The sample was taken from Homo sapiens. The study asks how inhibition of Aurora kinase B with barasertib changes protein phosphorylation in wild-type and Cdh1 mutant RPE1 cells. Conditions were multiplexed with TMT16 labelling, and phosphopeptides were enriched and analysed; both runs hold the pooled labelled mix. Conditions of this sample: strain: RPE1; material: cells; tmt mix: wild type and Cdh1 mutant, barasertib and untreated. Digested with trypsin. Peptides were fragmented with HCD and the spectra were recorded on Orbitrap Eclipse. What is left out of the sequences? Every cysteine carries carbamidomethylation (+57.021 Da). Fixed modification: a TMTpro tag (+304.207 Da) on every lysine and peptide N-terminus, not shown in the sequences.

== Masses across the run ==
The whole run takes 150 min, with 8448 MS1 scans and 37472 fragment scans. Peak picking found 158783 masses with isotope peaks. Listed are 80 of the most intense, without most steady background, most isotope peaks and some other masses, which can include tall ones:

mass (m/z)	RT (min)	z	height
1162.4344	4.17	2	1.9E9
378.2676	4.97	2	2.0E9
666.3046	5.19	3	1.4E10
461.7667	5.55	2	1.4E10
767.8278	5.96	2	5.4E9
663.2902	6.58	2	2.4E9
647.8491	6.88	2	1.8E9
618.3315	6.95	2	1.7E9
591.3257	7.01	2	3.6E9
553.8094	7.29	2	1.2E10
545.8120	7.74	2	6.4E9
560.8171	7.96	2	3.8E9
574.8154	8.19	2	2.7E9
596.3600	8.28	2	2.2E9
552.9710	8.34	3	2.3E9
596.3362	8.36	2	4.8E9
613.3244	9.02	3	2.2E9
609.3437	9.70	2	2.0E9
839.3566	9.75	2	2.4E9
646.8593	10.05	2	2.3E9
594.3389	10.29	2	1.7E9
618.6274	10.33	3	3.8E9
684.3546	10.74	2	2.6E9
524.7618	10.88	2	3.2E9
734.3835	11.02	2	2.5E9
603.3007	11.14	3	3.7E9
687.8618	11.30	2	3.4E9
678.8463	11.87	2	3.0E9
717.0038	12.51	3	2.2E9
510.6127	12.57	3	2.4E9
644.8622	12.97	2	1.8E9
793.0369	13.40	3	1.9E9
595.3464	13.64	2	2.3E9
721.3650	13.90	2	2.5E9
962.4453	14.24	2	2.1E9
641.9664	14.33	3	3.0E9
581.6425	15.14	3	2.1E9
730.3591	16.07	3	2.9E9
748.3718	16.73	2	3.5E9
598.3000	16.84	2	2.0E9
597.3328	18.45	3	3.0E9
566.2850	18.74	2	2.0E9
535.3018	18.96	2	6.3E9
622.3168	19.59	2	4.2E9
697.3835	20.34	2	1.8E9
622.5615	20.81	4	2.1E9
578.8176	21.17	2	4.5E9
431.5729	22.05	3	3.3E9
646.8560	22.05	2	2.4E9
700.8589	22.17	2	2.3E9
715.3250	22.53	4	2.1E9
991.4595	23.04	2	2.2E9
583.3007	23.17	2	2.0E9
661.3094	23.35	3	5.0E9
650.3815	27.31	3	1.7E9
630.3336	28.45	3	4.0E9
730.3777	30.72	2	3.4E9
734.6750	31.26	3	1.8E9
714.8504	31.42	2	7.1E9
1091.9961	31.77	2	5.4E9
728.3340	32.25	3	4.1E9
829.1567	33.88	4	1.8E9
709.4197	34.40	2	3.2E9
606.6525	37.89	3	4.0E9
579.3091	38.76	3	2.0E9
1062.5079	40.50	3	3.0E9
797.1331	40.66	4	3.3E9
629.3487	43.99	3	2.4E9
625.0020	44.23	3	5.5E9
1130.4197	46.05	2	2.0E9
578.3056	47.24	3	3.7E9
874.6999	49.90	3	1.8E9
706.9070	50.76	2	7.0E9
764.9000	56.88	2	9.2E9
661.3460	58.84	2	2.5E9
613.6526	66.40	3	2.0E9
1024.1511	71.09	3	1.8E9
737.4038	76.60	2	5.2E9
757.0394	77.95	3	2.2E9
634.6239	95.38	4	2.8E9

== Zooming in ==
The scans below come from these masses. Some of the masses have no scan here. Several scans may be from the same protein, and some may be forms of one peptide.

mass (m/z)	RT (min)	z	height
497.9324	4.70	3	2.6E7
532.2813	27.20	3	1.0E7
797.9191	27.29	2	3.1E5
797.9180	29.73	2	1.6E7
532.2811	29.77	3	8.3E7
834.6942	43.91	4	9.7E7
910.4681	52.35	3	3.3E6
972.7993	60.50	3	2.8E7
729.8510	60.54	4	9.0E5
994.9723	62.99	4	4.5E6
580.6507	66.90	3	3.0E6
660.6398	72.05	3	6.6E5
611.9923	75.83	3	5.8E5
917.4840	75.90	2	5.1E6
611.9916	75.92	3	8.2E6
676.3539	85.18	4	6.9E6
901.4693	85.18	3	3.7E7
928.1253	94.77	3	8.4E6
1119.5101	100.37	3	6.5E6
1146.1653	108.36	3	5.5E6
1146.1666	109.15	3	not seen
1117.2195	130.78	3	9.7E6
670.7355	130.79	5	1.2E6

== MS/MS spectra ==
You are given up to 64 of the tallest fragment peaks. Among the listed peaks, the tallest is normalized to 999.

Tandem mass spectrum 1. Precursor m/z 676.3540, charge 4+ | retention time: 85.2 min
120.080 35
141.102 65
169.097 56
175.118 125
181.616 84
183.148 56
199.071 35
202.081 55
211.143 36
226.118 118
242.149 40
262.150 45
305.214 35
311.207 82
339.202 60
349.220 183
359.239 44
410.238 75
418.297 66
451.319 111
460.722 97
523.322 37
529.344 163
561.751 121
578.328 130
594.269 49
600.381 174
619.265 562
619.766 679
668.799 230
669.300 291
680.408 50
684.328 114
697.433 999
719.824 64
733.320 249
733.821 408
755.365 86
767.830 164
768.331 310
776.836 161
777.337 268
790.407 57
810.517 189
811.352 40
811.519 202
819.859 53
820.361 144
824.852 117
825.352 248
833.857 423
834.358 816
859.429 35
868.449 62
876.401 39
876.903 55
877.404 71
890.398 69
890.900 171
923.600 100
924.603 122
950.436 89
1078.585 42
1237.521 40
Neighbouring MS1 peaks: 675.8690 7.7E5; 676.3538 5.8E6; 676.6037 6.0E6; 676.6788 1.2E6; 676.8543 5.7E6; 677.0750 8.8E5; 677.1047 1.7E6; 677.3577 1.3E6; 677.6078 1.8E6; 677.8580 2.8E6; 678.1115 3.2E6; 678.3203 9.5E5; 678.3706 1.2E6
Matched peaks: 175.118: y1 +R | 359.239: y3 +AL | 529.344: y5 +GI | 600.381: y6 +A | 697.433: y7 +P | 349.220: y7^2 | 810.517: y8 +L | 923.600: y9 +L | 460.722: b5^2 | 561.751: b7^2 +SD | 1237.521: b8 +D | 619.265: b8^2 | 668.799: b9^2 +V | 733.320: b10^2 +E | 776.836: b11^2 +S | 833.857: b12^2 +N | 890.398: b13^2 +L | 680.408: y7-NH3 | 767.830: b11-H2O^2 | 824.852: b12-H2O^2 | 141.102: PA-CO internal | 169.097: PA internal | 183.148: LP-CO internal | 202.081: SN internal | 211.143: LP internal | 226.118: PAG internal | 242.149: AGI internal | 339.202: LPAG internal | 410.238: PAGIA internal | 523.322: PAGIAL internal | 305.214: tag ion | 619.766: b8^2 13C | 669.300: b9^2 13C | 733.821: b10^2 13C | 777.337: b11^2 13C | 834.358: b12^2 13C
Proposed sequence: DRDNDSDDVESNLLLPAGIALR - high, 99%
Source protein: Myoferlin (MYOF, Q9NZM1)

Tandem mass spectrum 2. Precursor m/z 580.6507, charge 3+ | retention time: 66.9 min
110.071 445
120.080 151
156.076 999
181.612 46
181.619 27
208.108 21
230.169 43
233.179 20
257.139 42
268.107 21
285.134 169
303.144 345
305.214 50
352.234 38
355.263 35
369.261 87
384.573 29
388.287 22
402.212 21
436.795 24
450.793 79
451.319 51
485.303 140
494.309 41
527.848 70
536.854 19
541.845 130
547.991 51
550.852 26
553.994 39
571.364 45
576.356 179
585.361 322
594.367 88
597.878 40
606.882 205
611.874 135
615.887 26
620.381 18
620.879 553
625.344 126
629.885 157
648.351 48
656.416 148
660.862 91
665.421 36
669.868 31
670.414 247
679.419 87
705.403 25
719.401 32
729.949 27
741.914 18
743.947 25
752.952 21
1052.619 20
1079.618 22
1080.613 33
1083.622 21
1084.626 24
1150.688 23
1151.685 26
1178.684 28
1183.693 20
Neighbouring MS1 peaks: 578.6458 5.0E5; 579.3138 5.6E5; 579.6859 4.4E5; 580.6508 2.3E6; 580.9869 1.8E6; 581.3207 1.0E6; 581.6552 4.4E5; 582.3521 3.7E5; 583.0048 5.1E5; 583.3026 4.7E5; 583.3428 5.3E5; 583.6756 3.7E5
Matched peaks: 156.076: y1 +H | 303.144: y2 +F | 402.212: y3 +V | 369.261: b1^2 +K | 450.793: b2^2 +Y | 494.309: b3^2 +S | 550.852: b4^2 +L | 669.868: b6^2 +S[+79.9663]A | 719.401: b7^2 +V | 285.134: y2-H2O | 485.303: b3-H2O^2 | 541.845: b4-H2O^2 | 585.361: b5-H3PO4^2 | 625.344: b5-H2O^2 | 620.879: b6-H3PO4^2 | 660.862: b6-H2O^2 | 670.414: b7-H3PO4^2 | 743.947: b8-H3PO4^2 | 547.991: p-H3PO4^3 | 110.071: Imm-H | 120.080: Imm-F | 305.214: tag ion
Proposed sequence: KYSLS[+79.9663]AVFH - low, 60%; else KYS[+79.9663]LSAVFH - very low, 35%
The doubt is over which residue is modified.
Source protein: Myoferlin (MYOF, Q9NZM1)

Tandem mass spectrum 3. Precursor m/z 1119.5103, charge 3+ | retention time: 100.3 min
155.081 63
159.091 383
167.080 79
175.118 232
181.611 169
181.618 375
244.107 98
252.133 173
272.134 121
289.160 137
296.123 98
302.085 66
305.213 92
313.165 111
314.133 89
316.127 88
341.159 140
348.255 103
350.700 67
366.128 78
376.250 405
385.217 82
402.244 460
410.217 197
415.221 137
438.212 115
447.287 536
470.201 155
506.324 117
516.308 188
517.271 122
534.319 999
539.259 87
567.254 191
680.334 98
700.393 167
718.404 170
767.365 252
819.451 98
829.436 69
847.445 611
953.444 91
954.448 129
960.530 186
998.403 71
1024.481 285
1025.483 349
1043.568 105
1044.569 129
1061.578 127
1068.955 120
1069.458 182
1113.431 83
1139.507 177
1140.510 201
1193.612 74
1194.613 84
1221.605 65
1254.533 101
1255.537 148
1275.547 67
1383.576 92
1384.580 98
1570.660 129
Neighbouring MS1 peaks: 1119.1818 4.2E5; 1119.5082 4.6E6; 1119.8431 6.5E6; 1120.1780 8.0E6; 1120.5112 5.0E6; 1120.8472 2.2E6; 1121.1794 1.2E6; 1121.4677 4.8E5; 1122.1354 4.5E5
Matched peaks: 175.118: y1 +R | 289.160: y2 +N | 402.244: y3 +I | 517.271: y4 +D | 680.334: y5 +Y | 767.365: y6 +S | 953.444: y7 +W | 1024.481: y8 +A | 1139.507: y9 +D | 1254.533: y10 +D | 1383.576: y11 +E | 1255.537: y20^2 | 376.250: b1 +A | 447.287: b2 +A | 534.319: b3 +S | 718.404: b5 +PS | 847.445: b6 +E | 960.530: b7 +L | 1061.578: b8 +T | 1221.605: b9 +C | 272.134: y2-NH3 | 385.217: y3-NH3 | 516.308: b3-H2O | 700.393: b5-H2O | 829.436: b6-H2O | 1043.568: b8-H2O | 348.255: a1 | 506.324: a3 | 819.451: a6 | 1193.612: a9 | 155.081: PG internal | 244.107: GW internal | 252.133: PPG internal | 296.123: PSE-H2O internal | 314.133: PSE internal | 316.127: WE internal | 341.159: PGW internal | 366.128: SYD internal | 438.212: PPGW internal | 470.201: PGWE internal | 567.254: PPGWE internal | 159.091: Imm-W | 305.213: tag ion | 1025.483: y8 13C | 1044.569: b8-H2O 13C | 1140.510: y9 13C | 1194.613: a9 13C | 1384.580: y11 13C
Proposed sequence: AASPSELTCPPGWEWEDDAWSYDINR - high, 99%
Source protein: Myoferlin (MYOF, Q9NZM1)

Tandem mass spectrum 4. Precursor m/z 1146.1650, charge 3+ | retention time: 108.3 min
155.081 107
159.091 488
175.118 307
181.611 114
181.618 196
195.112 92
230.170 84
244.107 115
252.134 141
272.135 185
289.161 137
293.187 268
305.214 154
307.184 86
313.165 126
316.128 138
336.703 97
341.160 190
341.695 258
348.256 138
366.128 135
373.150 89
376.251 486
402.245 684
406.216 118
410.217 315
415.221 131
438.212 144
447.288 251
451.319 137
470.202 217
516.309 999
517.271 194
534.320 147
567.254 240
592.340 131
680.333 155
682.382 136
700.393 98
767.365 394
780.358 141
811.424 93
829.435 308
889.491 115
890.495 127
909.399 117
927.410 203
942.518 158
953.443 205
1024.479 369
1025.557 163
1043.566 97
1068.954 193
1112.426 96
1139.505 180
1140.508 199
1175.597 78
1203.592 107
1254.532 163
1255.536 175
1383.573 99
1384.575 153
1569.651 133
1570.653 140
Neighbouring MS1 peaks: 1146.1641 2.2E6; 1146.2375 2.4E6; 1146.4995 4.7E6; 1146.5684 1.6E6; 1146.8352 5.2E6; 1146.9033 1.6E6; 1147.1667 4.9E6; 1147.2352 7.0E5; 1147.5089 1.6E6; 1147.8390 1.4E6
Against scan 3, the neutral mass is about 79.96 Da heavier. The peaks in common include that scan's y5, y6, y7, y8, y9, y10, y11 and y20^2. Moved by the same mass: scan 3's b6 to 927.410.
Matched peaks: 175.118: y1 +R | 289.161: y2 +N | 402.245: y3 +I | 517.271: y4 +D | 680.333: y5 +Y | 767.365: y6 +S | 953.443: y7 +W | 1024.479: y8 +A | 1139.505: y9 +D | 1254.532: y10 +D | 1383.573: y11 +E | 1569.651: y12 +W | 1255.536: y20^2 | 376.251: b1 +A | 447.288: b2 +A | 927.410: b6 | 272.135: y2-NH3 | 516.309: b3-H3PO4 | 700.393: b5-H3PO4 | 780.358: b5-H2O | 829.435: b6-H3PO4 | 909.399: b6-H2O | 942.518: b7-H3PO4 | 1043.566: b8-H3PO4 | 1203.592: b9-H3PO4 | 348.256: a1 | 155.081: PG internal | 195.112: PP internal | 244.107: GW internal | 252.134: PPG internal | 316.128: WE internal | 341.160: PGW internal | 366.128: SYD internal | 373.150: GWE internal | 438.212: PPGW internal | 470.202: PGWE internal | 567.254: PPGWE internal | 159.091: Imm-W | 305.214: tag ion | 1140.508: y9 13C | 1384.575: y11 13C | 1570.653: y12 13C
Proposed sequence: AAS[+79.9663]PSELTCPPGWEWEDDAWSYDINR - high, 98%
Source protein: Myoferlin (MYOF, Q9NZM1)

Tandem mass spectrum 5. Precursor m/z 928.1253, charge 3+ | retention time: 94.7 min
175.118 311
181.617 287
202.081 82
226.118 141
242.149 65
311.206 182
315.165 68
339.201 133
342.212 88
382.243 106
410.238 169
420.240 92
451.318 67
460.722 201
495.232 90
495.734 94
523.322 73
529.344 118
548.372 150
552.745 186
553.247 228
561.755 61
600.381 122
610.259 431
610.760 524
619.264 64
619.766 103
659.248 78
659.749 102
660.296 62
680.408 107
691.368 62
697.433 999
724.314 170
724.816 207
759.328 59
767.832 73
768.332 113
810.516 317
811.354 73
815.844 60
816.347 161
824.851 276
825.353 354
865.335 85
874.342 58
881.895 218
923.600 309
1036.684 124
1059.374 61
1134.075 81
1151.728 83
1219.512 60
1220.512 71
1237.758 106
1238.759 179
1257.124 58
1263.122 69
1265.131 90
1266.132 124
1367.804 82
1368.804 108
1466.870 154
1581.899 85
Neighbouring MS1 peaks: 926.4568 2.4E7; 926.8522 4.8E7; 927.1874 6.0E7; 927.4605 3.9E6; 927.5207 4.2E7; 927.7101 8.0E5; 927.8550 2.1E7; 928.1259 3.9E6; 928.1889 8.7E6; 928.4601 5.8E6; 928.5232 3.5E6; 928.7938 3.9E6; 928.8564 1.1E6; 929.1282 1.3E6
Against scan 1, the neutral mass is about 79.97 Da heavier. The peaks in common include scan 1's b5^2, y1, y5, y6, y7, y8 and y9. Moved by the same mass, divided by the ion's charge: scan 1's b8^2 to 659.248.
Matched peaks: 175.118: y1 +R | 529.344: y5 | 600.381: y6 +A | 697.433: y7 +P | 810.516: y8 +L | 923.600: y9 +L | 1036.684: y10 +L | 1237.758: y12 +SN | 420.240: b1 +D | 691.368: b3 +RD | 460.722: b5^2 +ND | 659.248: b8^2 +S[+79.9663]DD | 342.212: y3-NH3 | 680.408: y7-NH3 | 495.232: b6-H3PO4^2 | 552.745: b7-H3PO4^2 | 1219.512: b8-H3PO4 | 610.259: b8-H3PO4^2 | 724.314: b10-H3PO4^2 | 767.832: b11-H3PO4^2 | 824.851: b12-H3PO4^2 | 202.081: SN internal | 226.118: PAG internal | 242.149: AGI internal | 315.165: SNL internal | 339.201: LPAG internal | 410.238: PAGIA internal | 523.322: PAGIAL internal | 495.734: b6-H3PO4^2 13C | 553.247: b7-H3PO4^2 13C | 610.760: b8-H3PO4^2 13C | 659.749: b8^2 13C | 724.816: b10-H3PO4^2 13C | 768.332: b11-H3PO4^2 13C | 825.353: b12-H3PO4^2 13C | 1220.512: b8-H3PO4 13C
Proposed sequence: DRDNDS[+79.9663]DDVESNLLLPAGIALR - high, 99%
Source protein: Myoferlin (MYOF, Q9NZM1)

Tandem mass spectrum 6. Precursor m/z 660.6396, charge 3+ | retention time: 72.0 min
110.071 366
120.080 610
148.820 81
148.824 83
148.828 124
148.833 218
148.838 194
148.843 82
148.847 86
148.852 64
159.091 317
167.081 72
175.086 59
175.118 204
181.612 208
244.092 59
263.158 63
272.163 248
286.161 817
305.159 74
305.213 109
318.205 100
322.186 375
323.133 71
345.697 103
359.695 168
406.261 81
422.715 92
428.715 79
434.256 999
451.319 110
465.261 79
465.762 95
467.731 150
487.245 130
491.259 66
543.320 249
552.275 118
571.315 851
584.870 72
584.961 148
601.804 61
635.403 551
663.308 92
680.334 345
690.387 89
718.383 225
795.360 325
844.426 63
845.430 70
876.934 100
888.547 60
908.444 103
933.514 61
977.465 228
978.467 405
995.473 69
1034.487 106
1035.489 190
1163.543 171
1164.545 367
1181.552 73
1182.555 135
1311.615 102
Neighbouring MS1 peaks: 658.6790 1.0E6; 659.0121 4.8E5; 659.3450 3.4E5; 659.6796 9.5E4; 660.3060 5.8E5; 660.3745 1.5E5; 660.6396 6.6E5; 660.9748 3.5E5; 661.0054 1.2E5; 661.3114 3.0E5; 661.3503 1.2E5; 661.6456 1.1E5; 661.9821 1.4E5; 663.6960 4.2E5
Matched peaks: 175.118: y1 +R | 322.186: y2 +F | 552.275: y4 +TE | 680.334: y5 +Q | 795.360: y6 +D | 908.444: y7 +I | 434.256: b1 +E | 571.315: b2 +H | 286.161: b2^2 | 718.383: b3 +F | 359.695: b3^2 | 305.159: y2-NH3 | 663.308: y5-NH3 | 977.465: y8-H3PO4 | 1163.543: y9-H3PO4 | 487.245: b5-H3PO4^2 | 406.261: a1 | 543.320: a2 | 690.387: a3 | 244.092: DQ internal | 110.071: Imm-H | 120.080: Imm-F | 159.091: Imm-W | 305.213: tag ion | 978.467: y8-H3PO4 13C | 1164.545: y9-H3PO4 13C
Proposed sequence: EHFWS[+79.9663]IDQTEFR with an M+1 precursor - high, 99%
Source protein: Myoferlin (MYOF, Q9NZM1)

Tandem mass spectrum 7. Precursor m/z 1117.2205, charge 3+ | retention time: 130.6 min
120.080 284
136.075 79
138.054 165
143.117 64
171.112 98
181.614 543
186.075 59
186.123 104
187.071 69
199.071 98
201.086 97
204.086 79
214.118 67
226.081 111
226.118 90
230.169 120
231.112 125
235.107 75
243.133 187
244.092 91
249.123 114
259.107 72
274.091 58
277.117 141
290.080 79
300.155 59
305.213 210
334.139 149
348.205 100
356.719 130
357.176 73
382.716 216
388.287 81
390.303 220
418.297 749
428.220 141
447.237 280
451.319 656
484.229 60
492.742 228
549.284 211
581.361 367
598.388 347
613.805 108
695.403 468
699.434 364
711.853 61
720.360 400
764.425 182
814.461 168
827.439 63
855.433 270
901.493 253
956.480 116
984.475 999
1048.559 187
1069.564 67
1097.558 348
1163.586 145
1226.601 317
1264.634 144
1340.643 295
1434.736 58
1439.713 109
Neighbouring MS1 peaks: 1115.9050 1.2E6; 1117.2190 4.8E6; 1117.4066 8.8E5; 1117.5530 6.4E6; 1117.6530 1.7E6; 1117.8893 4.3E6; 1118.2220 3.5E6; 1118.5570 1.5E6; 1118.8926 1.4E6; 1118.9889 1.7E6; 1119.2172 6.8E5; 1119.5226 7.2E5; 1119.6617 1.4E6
Matched peaks: 451.319: y1 +K | 598.388: y2 +F | 699.434: y3 +T | 814.461: y4 +D | 901.493: y5 +S | 1048.559: y6 +F | 1163.586: y7 +D | 1264.634: y8 +T | 1434.736: y10 +GL | 418.297: b1 +I | 581.361: b2 +Y | 695.403: b3 +N | 855.433: b4 +C | 984.475: b5 +E | 1097.558: b6 +L | 1226.601: b7 +E | 1340.643: b8 +N | 1439.713: b9 +V | 390.303: a1 | 827.439: a4 | 956.480: a5 | 1069.564: a6 | 143.117: VA-CO internal | 171.112: VA internal | 186.123: NV-CO internal | 187.071: EG internal | 201.086: AE internal | 214.118: NV internal | 226.081: EN-H2O internal | 231.112: TF-H2O internal | 235.107: FS internal | 243.133: EL internal | 244.092: EN internal | 249.123: TF internal | 259.107: EF-H2O internal | 277.117: EF internal | 290.080: CE internal | 300.155: VAE internal | 334.139: FEG internal | 357.176: LEN internal | 120.080: Imm-F | 136.075: Imm-Y | 305.213: tag ion
Proposed sequence: IYNCELENVAEFEGLTDFSDTFK - high, 99%
Source protein: Myoferlin (MYOF, Q9NZM1)

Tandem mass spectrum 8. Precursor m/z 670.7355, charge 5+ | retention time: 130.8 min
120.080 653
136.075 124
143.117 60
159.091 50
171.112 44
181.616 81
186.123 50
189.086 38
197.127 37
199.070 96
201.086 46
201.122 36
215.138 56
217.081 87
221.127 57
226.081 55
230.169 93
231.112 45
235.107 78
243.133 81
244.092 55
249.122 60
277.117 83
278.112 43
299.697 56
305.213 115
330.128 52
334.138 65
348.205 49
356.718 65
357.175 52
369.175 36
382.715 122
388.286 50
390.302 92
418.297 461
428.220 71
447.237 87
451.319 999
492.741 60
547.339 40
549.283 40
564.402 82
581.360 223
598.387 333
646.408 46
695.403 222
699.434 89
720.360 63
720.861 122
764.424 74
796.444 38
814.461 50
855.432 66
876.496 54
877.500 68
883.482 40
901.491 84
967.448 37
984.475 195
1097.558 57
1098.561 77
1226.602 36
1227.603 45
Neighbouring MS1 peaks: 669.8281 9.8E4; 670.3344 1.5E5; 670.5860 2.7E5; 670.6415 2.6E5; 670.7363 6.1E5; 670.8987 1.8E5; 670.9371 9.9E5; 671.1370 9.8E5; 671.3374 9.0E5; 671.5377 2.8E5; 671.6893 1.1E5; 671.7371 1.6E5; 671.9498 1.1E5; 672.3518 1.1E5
The same neutral mass as scan 7, at another charge and at about the same time. Shared peaks include scan 7's b5, b6, b7, y1, y2, y3, y4 and y5.
Matched peaks: 451.319: y1 +K | 598.387: y2 +F | 299.697: y2^2 | 699.434: y3 +T | 814.461: y4 +D | 901.491: y5 +S | 418.297: b1 +I | 581.360: b2 +Y | 695.403: b3 +N | 855.432: b4 +C | 984.475: b5 +E | 1097.558: b6 +L | 1226.602: b7 +E | 796.444: y4-H2O | 883.482: y5-H2O | 967.448: b5-NH3 | 390.302: a1 | 143.117: VA-CO internal | 171.112: VA internal | 189.086: TD-CO internal | 197.127: LT-H2O internal | 199.070: TD-H2O internal | 201.086: AE internal | 215.138: LT internal | 217.081: TD internal | 221.127: TF-CO internal | 226.081: EN-H2O internal | 231.112: TF-H2O internal | 235.107: FS internal | 243.133: EL internal | 244.092: EN internal | 249.122: TF internal | 277.117: EF internal | 278.112: YN internal | 334.138: FEG internal | 357.175: LEN internal | 120.080: Imm-F | 136.075: Imm-Y | 305.213: tag ion | 1098.561: b6 13C | 1227.603: b7 13C
Proposed sequence: IYNCELENVAEFEGLTDFSDTFK - high, 99%
Source protein: Myoferlin (MYOF, Q9NZM1)

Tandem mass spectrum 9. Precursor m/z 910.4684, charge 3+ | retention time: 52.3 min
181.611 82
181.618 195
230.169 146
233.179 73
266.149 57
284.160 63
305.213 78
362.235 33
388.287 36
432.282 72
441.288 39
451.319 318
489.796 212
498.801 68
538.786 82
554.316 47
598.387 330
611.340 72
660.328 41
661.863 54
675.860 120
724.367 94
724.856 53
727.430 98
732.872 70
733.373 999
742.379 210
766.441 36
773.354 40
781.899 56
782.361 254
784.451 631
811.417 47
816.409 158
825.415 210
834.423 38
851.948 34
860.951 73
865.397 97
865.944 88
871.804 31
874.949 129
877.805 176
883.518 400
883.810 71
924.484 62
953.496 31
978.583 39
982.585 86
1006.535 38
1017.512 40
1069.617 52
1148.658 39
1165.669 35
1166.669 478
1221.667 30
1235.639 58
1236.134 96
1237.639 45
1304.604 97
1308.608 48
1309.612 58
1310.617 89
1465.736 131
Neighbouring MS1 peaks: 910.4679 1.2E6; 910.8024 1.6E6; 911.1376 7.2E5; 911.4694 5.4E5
Matched peaks: 451.319: y1 +K | 598.387: y2 +F | 727.430: y3 +E | 784.451: y4 +G | 883.518: y5 +V | 982.585: y6 +V | 1069.617: y7 +S | 1166.669: y8 +P | 362.235: b1 +G | 538.786: b4^2 +KS[+79.9663]D | 660.328: b6^2 +EN | 782.361: b8^2 +ED | 766.441: y4-H2O | 1148.658: y8-H2O | 432.282: b3-H3PO4^2 | 978.583: b4-H3PO4 | 489.796: b4-H3PO4^2 | 554.316: b5-H3PO4^2 | 1221.667: b6-H3PO4 | 611.340: b6-H3PO4^2 | 675.860: b7-H3PO4^2 | 1465.736: b8-H3PO4 | 733.373: b8-H3PO4^2 | 773.354: b8-H2O^2 | 781.899: b9-H3PO4^2 | 825.415: b10-H3PO4^2 | 865.397: b10-H2O^2 | 874.949: b11-H3PO4^2 | 924.484: b12-H3PO4^2 | 1017.512: b14-H3PO4^2 | 877.805: p-H3PO4^3 | 266.149: PSV-H2O internal | 284.160: PSV internal | 305.213: tag ion
Proposed sequence: GKS[+79.9663]DENEDPSVVGEFK - high, 99%
Source protein: Myoferlin (MYOF, Q9NZM1)

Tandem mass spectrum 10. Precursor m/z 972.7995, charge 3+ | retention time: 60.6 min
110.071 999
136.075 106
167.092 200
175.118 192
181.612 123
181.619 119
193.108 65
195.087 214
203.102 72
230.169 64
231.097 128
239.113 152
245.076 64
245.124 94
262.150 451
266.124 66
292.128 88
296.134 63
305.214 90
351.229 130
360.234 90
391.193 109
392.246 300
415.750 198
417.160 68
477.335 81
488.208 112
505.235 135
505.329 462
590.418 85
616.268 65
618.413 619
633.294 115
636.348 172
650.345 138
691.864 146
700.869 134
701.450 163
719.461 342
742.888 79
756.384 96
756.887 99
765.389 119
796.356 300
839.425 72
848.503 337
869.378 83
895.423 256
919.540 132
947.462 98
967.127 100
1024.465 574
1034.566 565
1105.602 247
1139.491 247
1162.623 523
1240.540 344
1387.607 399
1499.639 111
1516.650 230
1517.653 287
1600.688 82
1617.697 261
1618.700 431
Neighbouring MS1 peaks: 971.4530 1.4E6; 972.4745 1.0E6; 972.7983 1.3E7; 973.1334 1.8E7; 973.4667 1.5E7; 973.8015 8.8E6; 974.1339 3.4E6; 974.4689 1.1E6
Matched peaks: 175.118: y1 +R | 262.150: y2 +S | 391.193: y3 +E | 505.235: y4 +N | 633.294: y5 +Q | 796.356: y6 +Y | 895.423: y7 +V | 1024.465: y8 +E | 1139.491: y9 +D | 1240.540: y10 +T | 1387.607: y11 +F | 1516.650: y12 +E | 1617.697: y13 +T | 392.246: b1 +S | 505.329: b2 +L | 618.413: b3 +L | 719.461: b4 +T | 848.503: b5 +E | 919.540: b6 +A | 1034.566: b7 +D | 1105.602: b8 +A | 1162.623: b9 +G | 650.345: b10^2 +H | 700.869: b11^2 +T | 765.389: b12^2 +E | 245.124: y2-NH3 | 488.208: y4-NH3 | 616.268: y5-NH3 | 701.450: b4-H2O | 691.864: b11-H2O^2 | 756.384: b12-H2O^2 | 477.335: a2 | 590.418: a3 | 967.127: p-NH3^3 | 167.092: GH-CO internal | 195.087: GH internal | 203.102: TE-CO internal | 231.097: TE internal | 239.113: HT internal | 245.076: DE internal | 266.124: AGH internal | 292.128: YQ internal | 296.134: GHT internal | 417.160: TEAD internal | 110.071: Imm-H | 136.075: Imm-Y | 305.214: tag ion | 756.887: b12-H2O^2 13C | 1517.653: y12 13C | 1618.700: y13 13C
Proposed sequence: SLLTEADAGHTEFTDEVYQNESR - high, 99%
Source protein: Myoferlin (MYOF, Q9NZM1)

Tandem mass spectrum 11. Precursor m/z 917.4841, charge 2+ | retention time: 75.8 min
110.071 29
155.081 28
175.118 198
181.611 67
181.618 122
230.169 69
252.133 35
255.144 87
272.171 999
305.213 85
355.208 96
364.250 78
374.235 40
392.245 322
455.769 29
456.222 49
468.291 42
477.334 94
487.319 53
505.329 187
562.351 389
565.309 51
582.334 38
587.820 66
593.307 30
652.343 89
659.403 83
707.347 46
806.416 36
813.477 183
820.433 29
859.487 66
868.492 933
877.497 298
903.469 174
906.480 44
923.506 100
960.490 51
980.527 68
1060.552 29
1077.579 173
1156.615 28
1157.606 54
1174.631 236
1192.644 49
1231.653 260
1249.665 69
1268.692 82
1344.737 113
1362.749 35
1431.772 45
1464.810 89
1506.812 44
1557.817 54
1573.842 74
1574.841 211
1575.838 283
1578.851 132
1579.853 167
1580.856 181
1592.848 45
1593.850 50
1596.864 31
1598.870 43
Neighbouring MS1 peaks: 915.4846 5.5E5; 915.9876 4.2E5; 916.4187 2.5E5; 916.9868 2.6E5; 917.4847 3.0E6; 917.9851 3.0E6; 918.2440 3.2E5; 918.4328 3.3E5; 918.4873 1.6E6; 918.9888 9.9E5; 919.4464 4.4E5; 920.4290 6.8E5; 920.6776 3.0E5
Matched peaks: 175.118: y1 +R | 272.171: y2 +P | 392.245: b1 +S | 505.329: b2 +L | 562.351: b3 +G | 659.403: b4 +P | 813.477: b6 +PG | 1268.692: b10 | 255.144: y2-NH3 | 355.208: y3-H3PO4 | 468.291: y4-H3PO4 | 582.334: y5-H3PO4 | 923.506: y8-H3PO4 | 980.527: y9-H3PO4 | 1077.579: y10-H3PO4 | 1174.631: y11-H3PO4 | 587.820: y11-H3PO4^2 | 1231.653: y12-H3PO4 | 1344.737: y13-H3PO4 | 487.319: b2-H2O | 1464.810: b12-H3PO4 | 364.250: a1 | 477.334: a2 | 868.492: p-H3PO4^2 | 155.081: GP internal | 252.133: GPP internal | 456.222: PPFN internal | 593.307: PPGPPF internal | 305.213: tag ion
Proposed sequence: SLGPPGPPFNIT[+79.9663]PR - high, 99%
Source protein: Myoferlin (MYOF, Q9NZM1)

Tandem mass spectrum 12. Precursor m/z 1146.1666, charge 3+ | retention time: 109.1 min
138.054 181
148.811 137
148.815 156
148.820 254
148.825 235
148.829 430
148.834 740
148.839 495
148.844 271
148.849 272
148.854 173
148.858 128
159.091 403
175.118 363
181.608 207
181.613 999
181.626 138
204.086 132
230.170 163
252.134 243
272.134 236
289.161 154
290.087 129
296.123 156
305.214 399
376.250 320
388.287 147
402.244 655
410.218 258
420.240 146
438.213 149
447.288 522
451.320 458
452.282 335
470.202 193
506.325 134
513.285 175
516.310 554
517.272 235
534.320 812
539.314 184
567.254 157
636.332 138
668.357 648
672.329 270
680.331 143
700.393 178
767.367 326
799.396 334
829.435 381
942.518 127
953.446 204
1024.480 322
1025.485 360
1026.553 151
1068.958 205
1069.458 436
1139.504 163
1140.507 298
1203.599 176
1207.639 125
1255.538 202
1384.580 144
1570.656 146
Same precursor as scan 4. A modification may sit on another residue here, which would move the fragments between the two sites. The peaks in common include scan 4's y3, y4, y5, y6, y7, y8, y9 and y20^2.
Matched peaks: 175.118: y1 +R | 289.161: y2 +N | 402.244: y3 +I | 517.272: y4 +D | 680.331: y5 +Y | 767.367: y6 +S | 953.446: y7 +W | 1024.480: y8 +A | 1139.504: y9 +D | 1255.538: y20^2 | 376.250: b1 +A | 447.288: b2 +A | 534.320: b3 +S | 272.134: y2-NH3 | 516.310: b3-H2O | 700.393: b5-H3PO4 | 829.435: b6-H3PO4 | 942.518: b7-H3PO4 | 1203.599: b9-H3PO4 | 506.325: a3 | 252.134: PPG internal | 438.213: PPGW internal | 470.202: PGWE internal | 567.254: PPGWE internal | 159.091: Imm-W | 305.214: tag ion | 1025.485: y8 13C
Proposed sequence: AASPS[+79.9663]ELTCPPGWEWEDDAWSYDINR - fairly high, 90%; else AAS[+79.9663]PSELTCPPGWEWEDDAWSYDINR - very low, 10%
The doubt is over which residue is modified.
Source protein: Myoferlin (MYOF, Q9NZM1)

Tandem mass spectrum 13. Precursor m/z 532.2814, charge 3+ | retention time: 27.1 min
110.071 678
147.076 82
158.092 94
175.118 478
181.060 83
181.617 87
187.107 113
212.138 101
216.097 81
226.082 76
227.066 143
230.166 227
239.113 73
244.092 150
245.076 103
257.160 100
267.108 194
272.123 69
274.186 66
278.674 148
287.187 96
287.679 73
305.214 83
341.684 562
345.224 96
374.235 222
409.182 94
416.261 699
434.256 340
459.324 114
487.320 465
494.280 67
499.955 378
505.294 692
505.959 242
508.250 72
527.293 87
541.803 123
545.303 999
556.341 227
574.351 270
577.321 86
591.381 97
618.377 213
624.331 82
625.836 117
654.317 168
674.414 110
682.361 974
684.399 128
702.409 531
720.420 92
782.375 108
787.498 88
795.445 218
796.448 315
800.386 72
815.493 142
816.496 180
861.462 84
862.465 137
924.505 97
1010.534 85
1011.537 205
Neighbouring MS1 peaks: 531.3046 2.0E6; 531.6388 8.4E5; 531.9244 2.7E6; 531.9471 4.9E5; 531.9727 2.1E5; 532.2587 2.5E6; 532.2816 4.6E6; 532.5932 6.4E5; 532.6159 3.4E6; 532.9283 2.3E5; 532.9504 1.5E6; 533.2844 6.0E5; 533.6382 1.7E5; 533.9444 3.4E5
Matched peaks: 175.118: y1 +R | 274.186: y2 +V | 345.224: y3 +A | 416.261: y4 +A | 545.303: y5 +E | 682.361: y6 +H | 341.684: y6^2 | 795.445: y7 +I | 1010.534: y9 +SQ | 800.386: b4 | 158.092: y1-NH3 | 257.160: y2-NH3 | 527.293: y5-H2O | 487.320: b2-H3PO4 | 574.351: b3-H3PO4 | 654.317: b3-H2O | 702.409: b4-H3PO4 | 782.375: b4-H2O | 815.493: b5-H3PO4 | 216.097: SQ internal | 239.113: HE-CO internal | 267.108: HE internal | 272.123: EAA internal | 409.182: HEAA internal | 508.250: QIHE internal | 110.071: Imm-H | 305.214: tag ion
Proposed sequence: S[+79.9663]LSQIHEAAVR - high, 99%
Source protein: Myoferlin (MYOF, Q9NZM1)

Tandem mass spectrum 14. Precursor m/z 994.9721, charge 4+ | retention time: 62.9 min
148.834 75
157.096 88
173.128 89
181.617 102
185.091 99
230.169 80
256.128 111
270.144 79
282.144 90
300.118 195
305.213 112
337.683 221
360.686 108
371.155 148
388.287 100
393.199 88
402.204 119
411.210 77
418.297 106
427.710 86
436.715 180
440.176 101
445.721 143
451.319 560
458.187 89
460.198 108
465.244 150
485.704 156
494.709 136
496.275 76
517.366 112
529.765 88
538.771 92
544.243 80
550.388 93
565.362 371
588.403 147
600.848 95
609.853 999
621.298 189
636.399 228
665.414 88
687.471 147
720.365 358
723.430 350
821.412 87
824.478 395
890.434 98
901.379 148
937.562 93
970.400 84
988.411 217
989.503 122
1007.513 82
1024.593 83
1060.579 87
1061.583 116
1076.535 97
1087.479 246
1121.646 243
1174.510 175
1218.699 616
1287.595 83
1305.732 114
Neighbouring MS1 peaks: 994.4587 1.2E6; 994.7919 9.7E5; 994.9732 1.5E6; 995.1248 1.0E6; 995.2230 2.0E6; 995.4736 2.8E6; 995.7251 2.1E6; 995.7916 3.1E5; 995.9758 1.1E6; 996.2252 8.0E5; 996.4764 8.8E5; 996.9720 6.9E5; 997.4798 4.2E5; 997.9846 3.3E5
Matched peaks: 451.319: y1 +K | 565.362: y2 +N | 636.399: y3 +A | 723.430: y4 +S | 824.478: y5 +T | 937.562: y6 +L | 1024.593: y7 +S | 1121.646: y8 +P | 1218.699: y9 +P | 609.853: y9^2 | 1305.732: y10 +S | 465.244: b1 +C | 600.848: y9-H2O^2 | 621.298: b3-H3PO4 | 720.365: b4-H3PO4 | 821.412: b5-H3PO4 | 901.379: b5-H2O | 988.411: b6-H2O | 1007.513: b7-H3PO4 | 1087.479: b7-H2O | 1174.510: b8-H2O | 1287.595: b9-H2O | 157.096: SP-CO internal | 185.091: SP internal | 256.128: ASP internal | 282.144: SPP internal | 300.118: PSD internal | 371.155: PSDA internal | 458.187: PSDAS internal | 496.275: PPSLT internal | 305.213: tag ion
Proposed sequence: CSS[+79.9663]VTSVSLSSPSDASAASSSTCASPPSLTSANK - low, 50%; else CS[+79.9663]SVTSVSLSSPSDASAASSSTCASPPSLTSANK - low, 40%
The doubt is over which residue is modified.
Source protein: Spermatogenesis-associated serine-rich protein 2 (SPATS2, Q86XZ4)

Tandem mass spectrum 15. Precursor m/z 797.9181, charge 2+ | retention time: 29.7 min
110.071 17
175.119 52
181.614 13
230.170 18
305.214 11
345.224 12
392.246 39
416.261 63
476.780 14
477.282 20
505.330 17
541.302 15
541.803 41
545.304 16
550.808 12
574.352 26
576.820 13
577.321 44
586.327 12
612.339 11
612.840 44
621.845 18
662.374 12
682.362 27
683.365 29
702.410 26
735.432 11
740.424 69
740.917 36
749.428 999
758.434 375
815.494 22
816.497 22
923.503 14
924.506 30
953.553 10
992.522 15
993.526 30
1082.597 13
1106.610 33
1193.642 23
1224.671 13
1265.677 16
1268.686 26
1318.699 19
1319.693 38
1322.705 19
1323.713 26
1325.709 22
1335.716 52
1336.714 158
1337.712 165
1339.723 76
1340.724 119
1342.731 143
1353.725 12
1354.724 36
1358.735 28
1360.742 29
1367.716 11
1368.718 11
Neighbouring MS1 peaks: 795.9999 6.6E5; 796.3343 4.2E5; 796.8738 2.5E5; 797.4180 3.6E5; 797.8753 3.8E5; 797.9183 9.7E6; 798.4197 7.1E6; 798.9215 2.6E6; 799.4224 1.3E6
The same neutral mass as scan 13, in a different charge state, but 3 min later. A modification may sit on another residue here, which would move the fragments between the two sites. Shared peaks include scan 13's y1, y3, y4, y5 and y6.
Matched peaks: 175.119: y1 +R | 345.224: y3 +AV | 416.261: y4 +A | 545.304: y5 +E | 682.362: y6 +H | 923.503: y8 +QI | 392.246: b1 +S | 505.330: b2 +L | 992.522: y9-H3PO4 | 574.352: b3-H3PO4 | 702.410: b4-H3PO4 | 815.494: b5-H3PO4 | 476.780: b6-H3PO4^2 | 541.302: b7-H3PO4^2 | 576.820: b8-H3PO4^2 | 612.339: b9-H3PO4^2 | 110.071: Imm-H | 305.214: tag ion | 816.497: b5-H3PO4 13C
Proposed sequence: SLS[+79.9663]QIHEAAVR - fairly high, 90%
Source protein: Myoferlin (MYOF, Q9NZM1)

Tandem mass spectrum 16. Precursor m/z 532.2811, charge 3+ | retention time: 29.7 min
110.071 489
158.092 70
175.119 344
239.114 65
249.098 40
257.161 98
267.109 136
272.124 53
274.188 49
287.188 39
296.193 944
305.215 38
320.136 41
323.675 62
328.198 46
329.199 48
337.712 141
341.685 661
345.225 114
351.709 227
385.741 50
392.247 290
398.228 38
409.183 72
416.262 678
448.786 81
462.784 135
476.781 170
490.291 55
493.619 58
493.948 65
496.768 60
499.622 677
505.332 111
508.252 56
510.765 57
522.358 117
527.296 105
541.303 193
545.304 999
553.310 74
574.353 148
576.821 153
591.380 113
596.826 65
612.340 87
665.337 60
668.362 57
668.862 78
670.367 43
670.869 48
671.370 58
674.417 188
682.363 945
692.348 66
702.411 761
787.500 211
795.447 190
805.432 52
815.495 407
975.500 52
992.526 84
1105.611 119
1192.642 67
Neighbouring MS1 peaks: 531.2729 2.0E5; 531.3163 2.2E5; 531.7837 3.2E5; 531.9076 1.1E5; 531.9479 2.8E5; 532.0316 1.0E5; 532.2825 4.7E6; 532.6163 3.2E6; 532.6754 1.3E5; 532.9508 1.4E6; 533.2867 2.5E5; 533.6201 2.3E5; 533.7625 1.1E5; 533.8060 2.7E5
The same neutral mass as scan 15, at another charge and at about the same time. Recurring here: scan 15's b1, b2, y1, y3, y4, y5 and y6.
Matched peaks: 175.119: y1 +R | 274.188: y2 +V | 345.225: y3 +A | 416.262: y4 +A | 545.304: y5 +E | 682.363: y6 +H | 341.685: y6^2 | 795.447: y7 +I | 398.228: y7^2 | 392.247: b1 +S | 505.332: b2 +L | 158.092: y1-NH3 | 257.161: y2-NH3 | 328.198: y3-NH3 | 527.296: y5-H2O | 665.337: y6-NH3 | 992.526: y9-H3PO4 | 496.768: y9-H3PO4^2 | 1105.611: y10-H3PO4 | 553.310: y10-H3PO4^2 | 574.353: b3-H3PO4 | 702.411: b4-H3PO4 | 815.495: b5-H3PO4 | 476.781: b6-H3PO4^2 | 541.303: b7-H3PO4^2 | 576.821: b8-H3PO4^2 | 612.340: b9-H3PO4^2 | 499.622: p-H3PO4^3 | 239.114: HE-CO internal | 249.098: HE-H2O internal | 267.109: HE internal | 272.124: EAA internal | 409.183: HEAA internal | 508.252: QIHE internal | 110.071: Imm-H | 305.215: tag ion
Proposed sequence: SLS[+79.9663]QIHEAAVR - high, 99%
Source protein: Myoferlin (MYOF, Q9NZM1)

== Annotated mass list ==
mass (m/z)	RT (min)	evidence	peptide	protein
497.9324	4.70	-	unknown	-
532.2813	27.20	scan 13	S[+79.9663]LSQIHEAAVR	MYOF
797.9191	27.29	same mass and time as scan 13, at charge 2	S[+79.9663]LSQIHEAAVR	MYOF
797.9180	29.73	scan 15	SLS[+79.9663]QIHEAAVR	MYOF
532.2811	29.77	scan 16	SLS[+79.9663]QIHEAAVR	MYOF
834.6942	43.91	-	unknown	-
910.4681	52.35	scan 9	GKS[+79.9663]DENEDPSVVGEFK	MYOF
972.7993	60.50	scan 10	SLLTEADAGHTEFTDEVYQNESR	MYOF
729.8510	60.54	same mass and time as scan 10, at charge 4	SLLTEADAGHTEFTDEVYQNESR	MYOF
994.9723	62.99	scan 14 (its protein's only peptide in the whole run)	CSS[+79.9663]VTSVSLSSPSDASAASSSTCASPPSLTSANK (site uncertain)	SPATS2 (rests on one peptide)
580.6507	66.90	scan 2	KYSLS[+79.9663]AVFH (site uncertain)	MYOF
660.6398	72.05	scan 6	EHFWS[+79.9663]IDQTEFR with an M+1 precursor	MYOF
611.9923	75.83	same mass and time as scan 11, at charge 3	SLGPPGPPFNIT[+79.9663]PR	MYOF
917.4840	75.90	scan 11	SLGPPGPPFNIT[+79.9663]PR	MYOF
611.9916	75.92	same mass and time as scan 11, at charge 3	SLGPPGPPFNIT[+79.9663]PR	MYOF
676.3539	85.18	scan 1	DRDNDSDDVESNLLLPAGIALR	MYOF
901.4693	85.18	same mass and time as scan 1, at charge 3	DRDNDSDDVESNLLLPAGIALR	MYOF
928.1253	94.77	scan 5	DRDNDS[+79.9663]DDVESNLLLPAGIALR	MYOF
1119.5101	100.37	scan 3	AASPSELTCPPGWEWEDDAWSYDINR	MYOF
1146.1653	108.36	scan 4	AAS[+79.9663]PSELTCPPGWEWEDDAWSYDINR	MYOF
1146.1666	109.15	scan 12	AASPS[+79.9663]ELTCPPGWEWEDDAWSYDINR (site uncertain)	MYOF
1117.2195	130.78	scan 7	IYNCELENVAEFEGLTDFSDTFK	MYOF
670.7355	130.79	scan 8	IYNCELENVAEFEGLTDFSDTFK	MYOF

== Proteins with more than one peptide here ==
- Scans 1, 2, 3, 4, 5, 6, 7, 8, 9, 10, 11, 12, 13, 15 and 16: 9 peptides of Myoferlin (MYOF, Q9NZM1). These scans cover residues 335-356, 573-581, 729-739, 918-940, 961-986, 1480-1502, 1506-1521, 1770-1783 and 1867-1878 of its 2061 residues.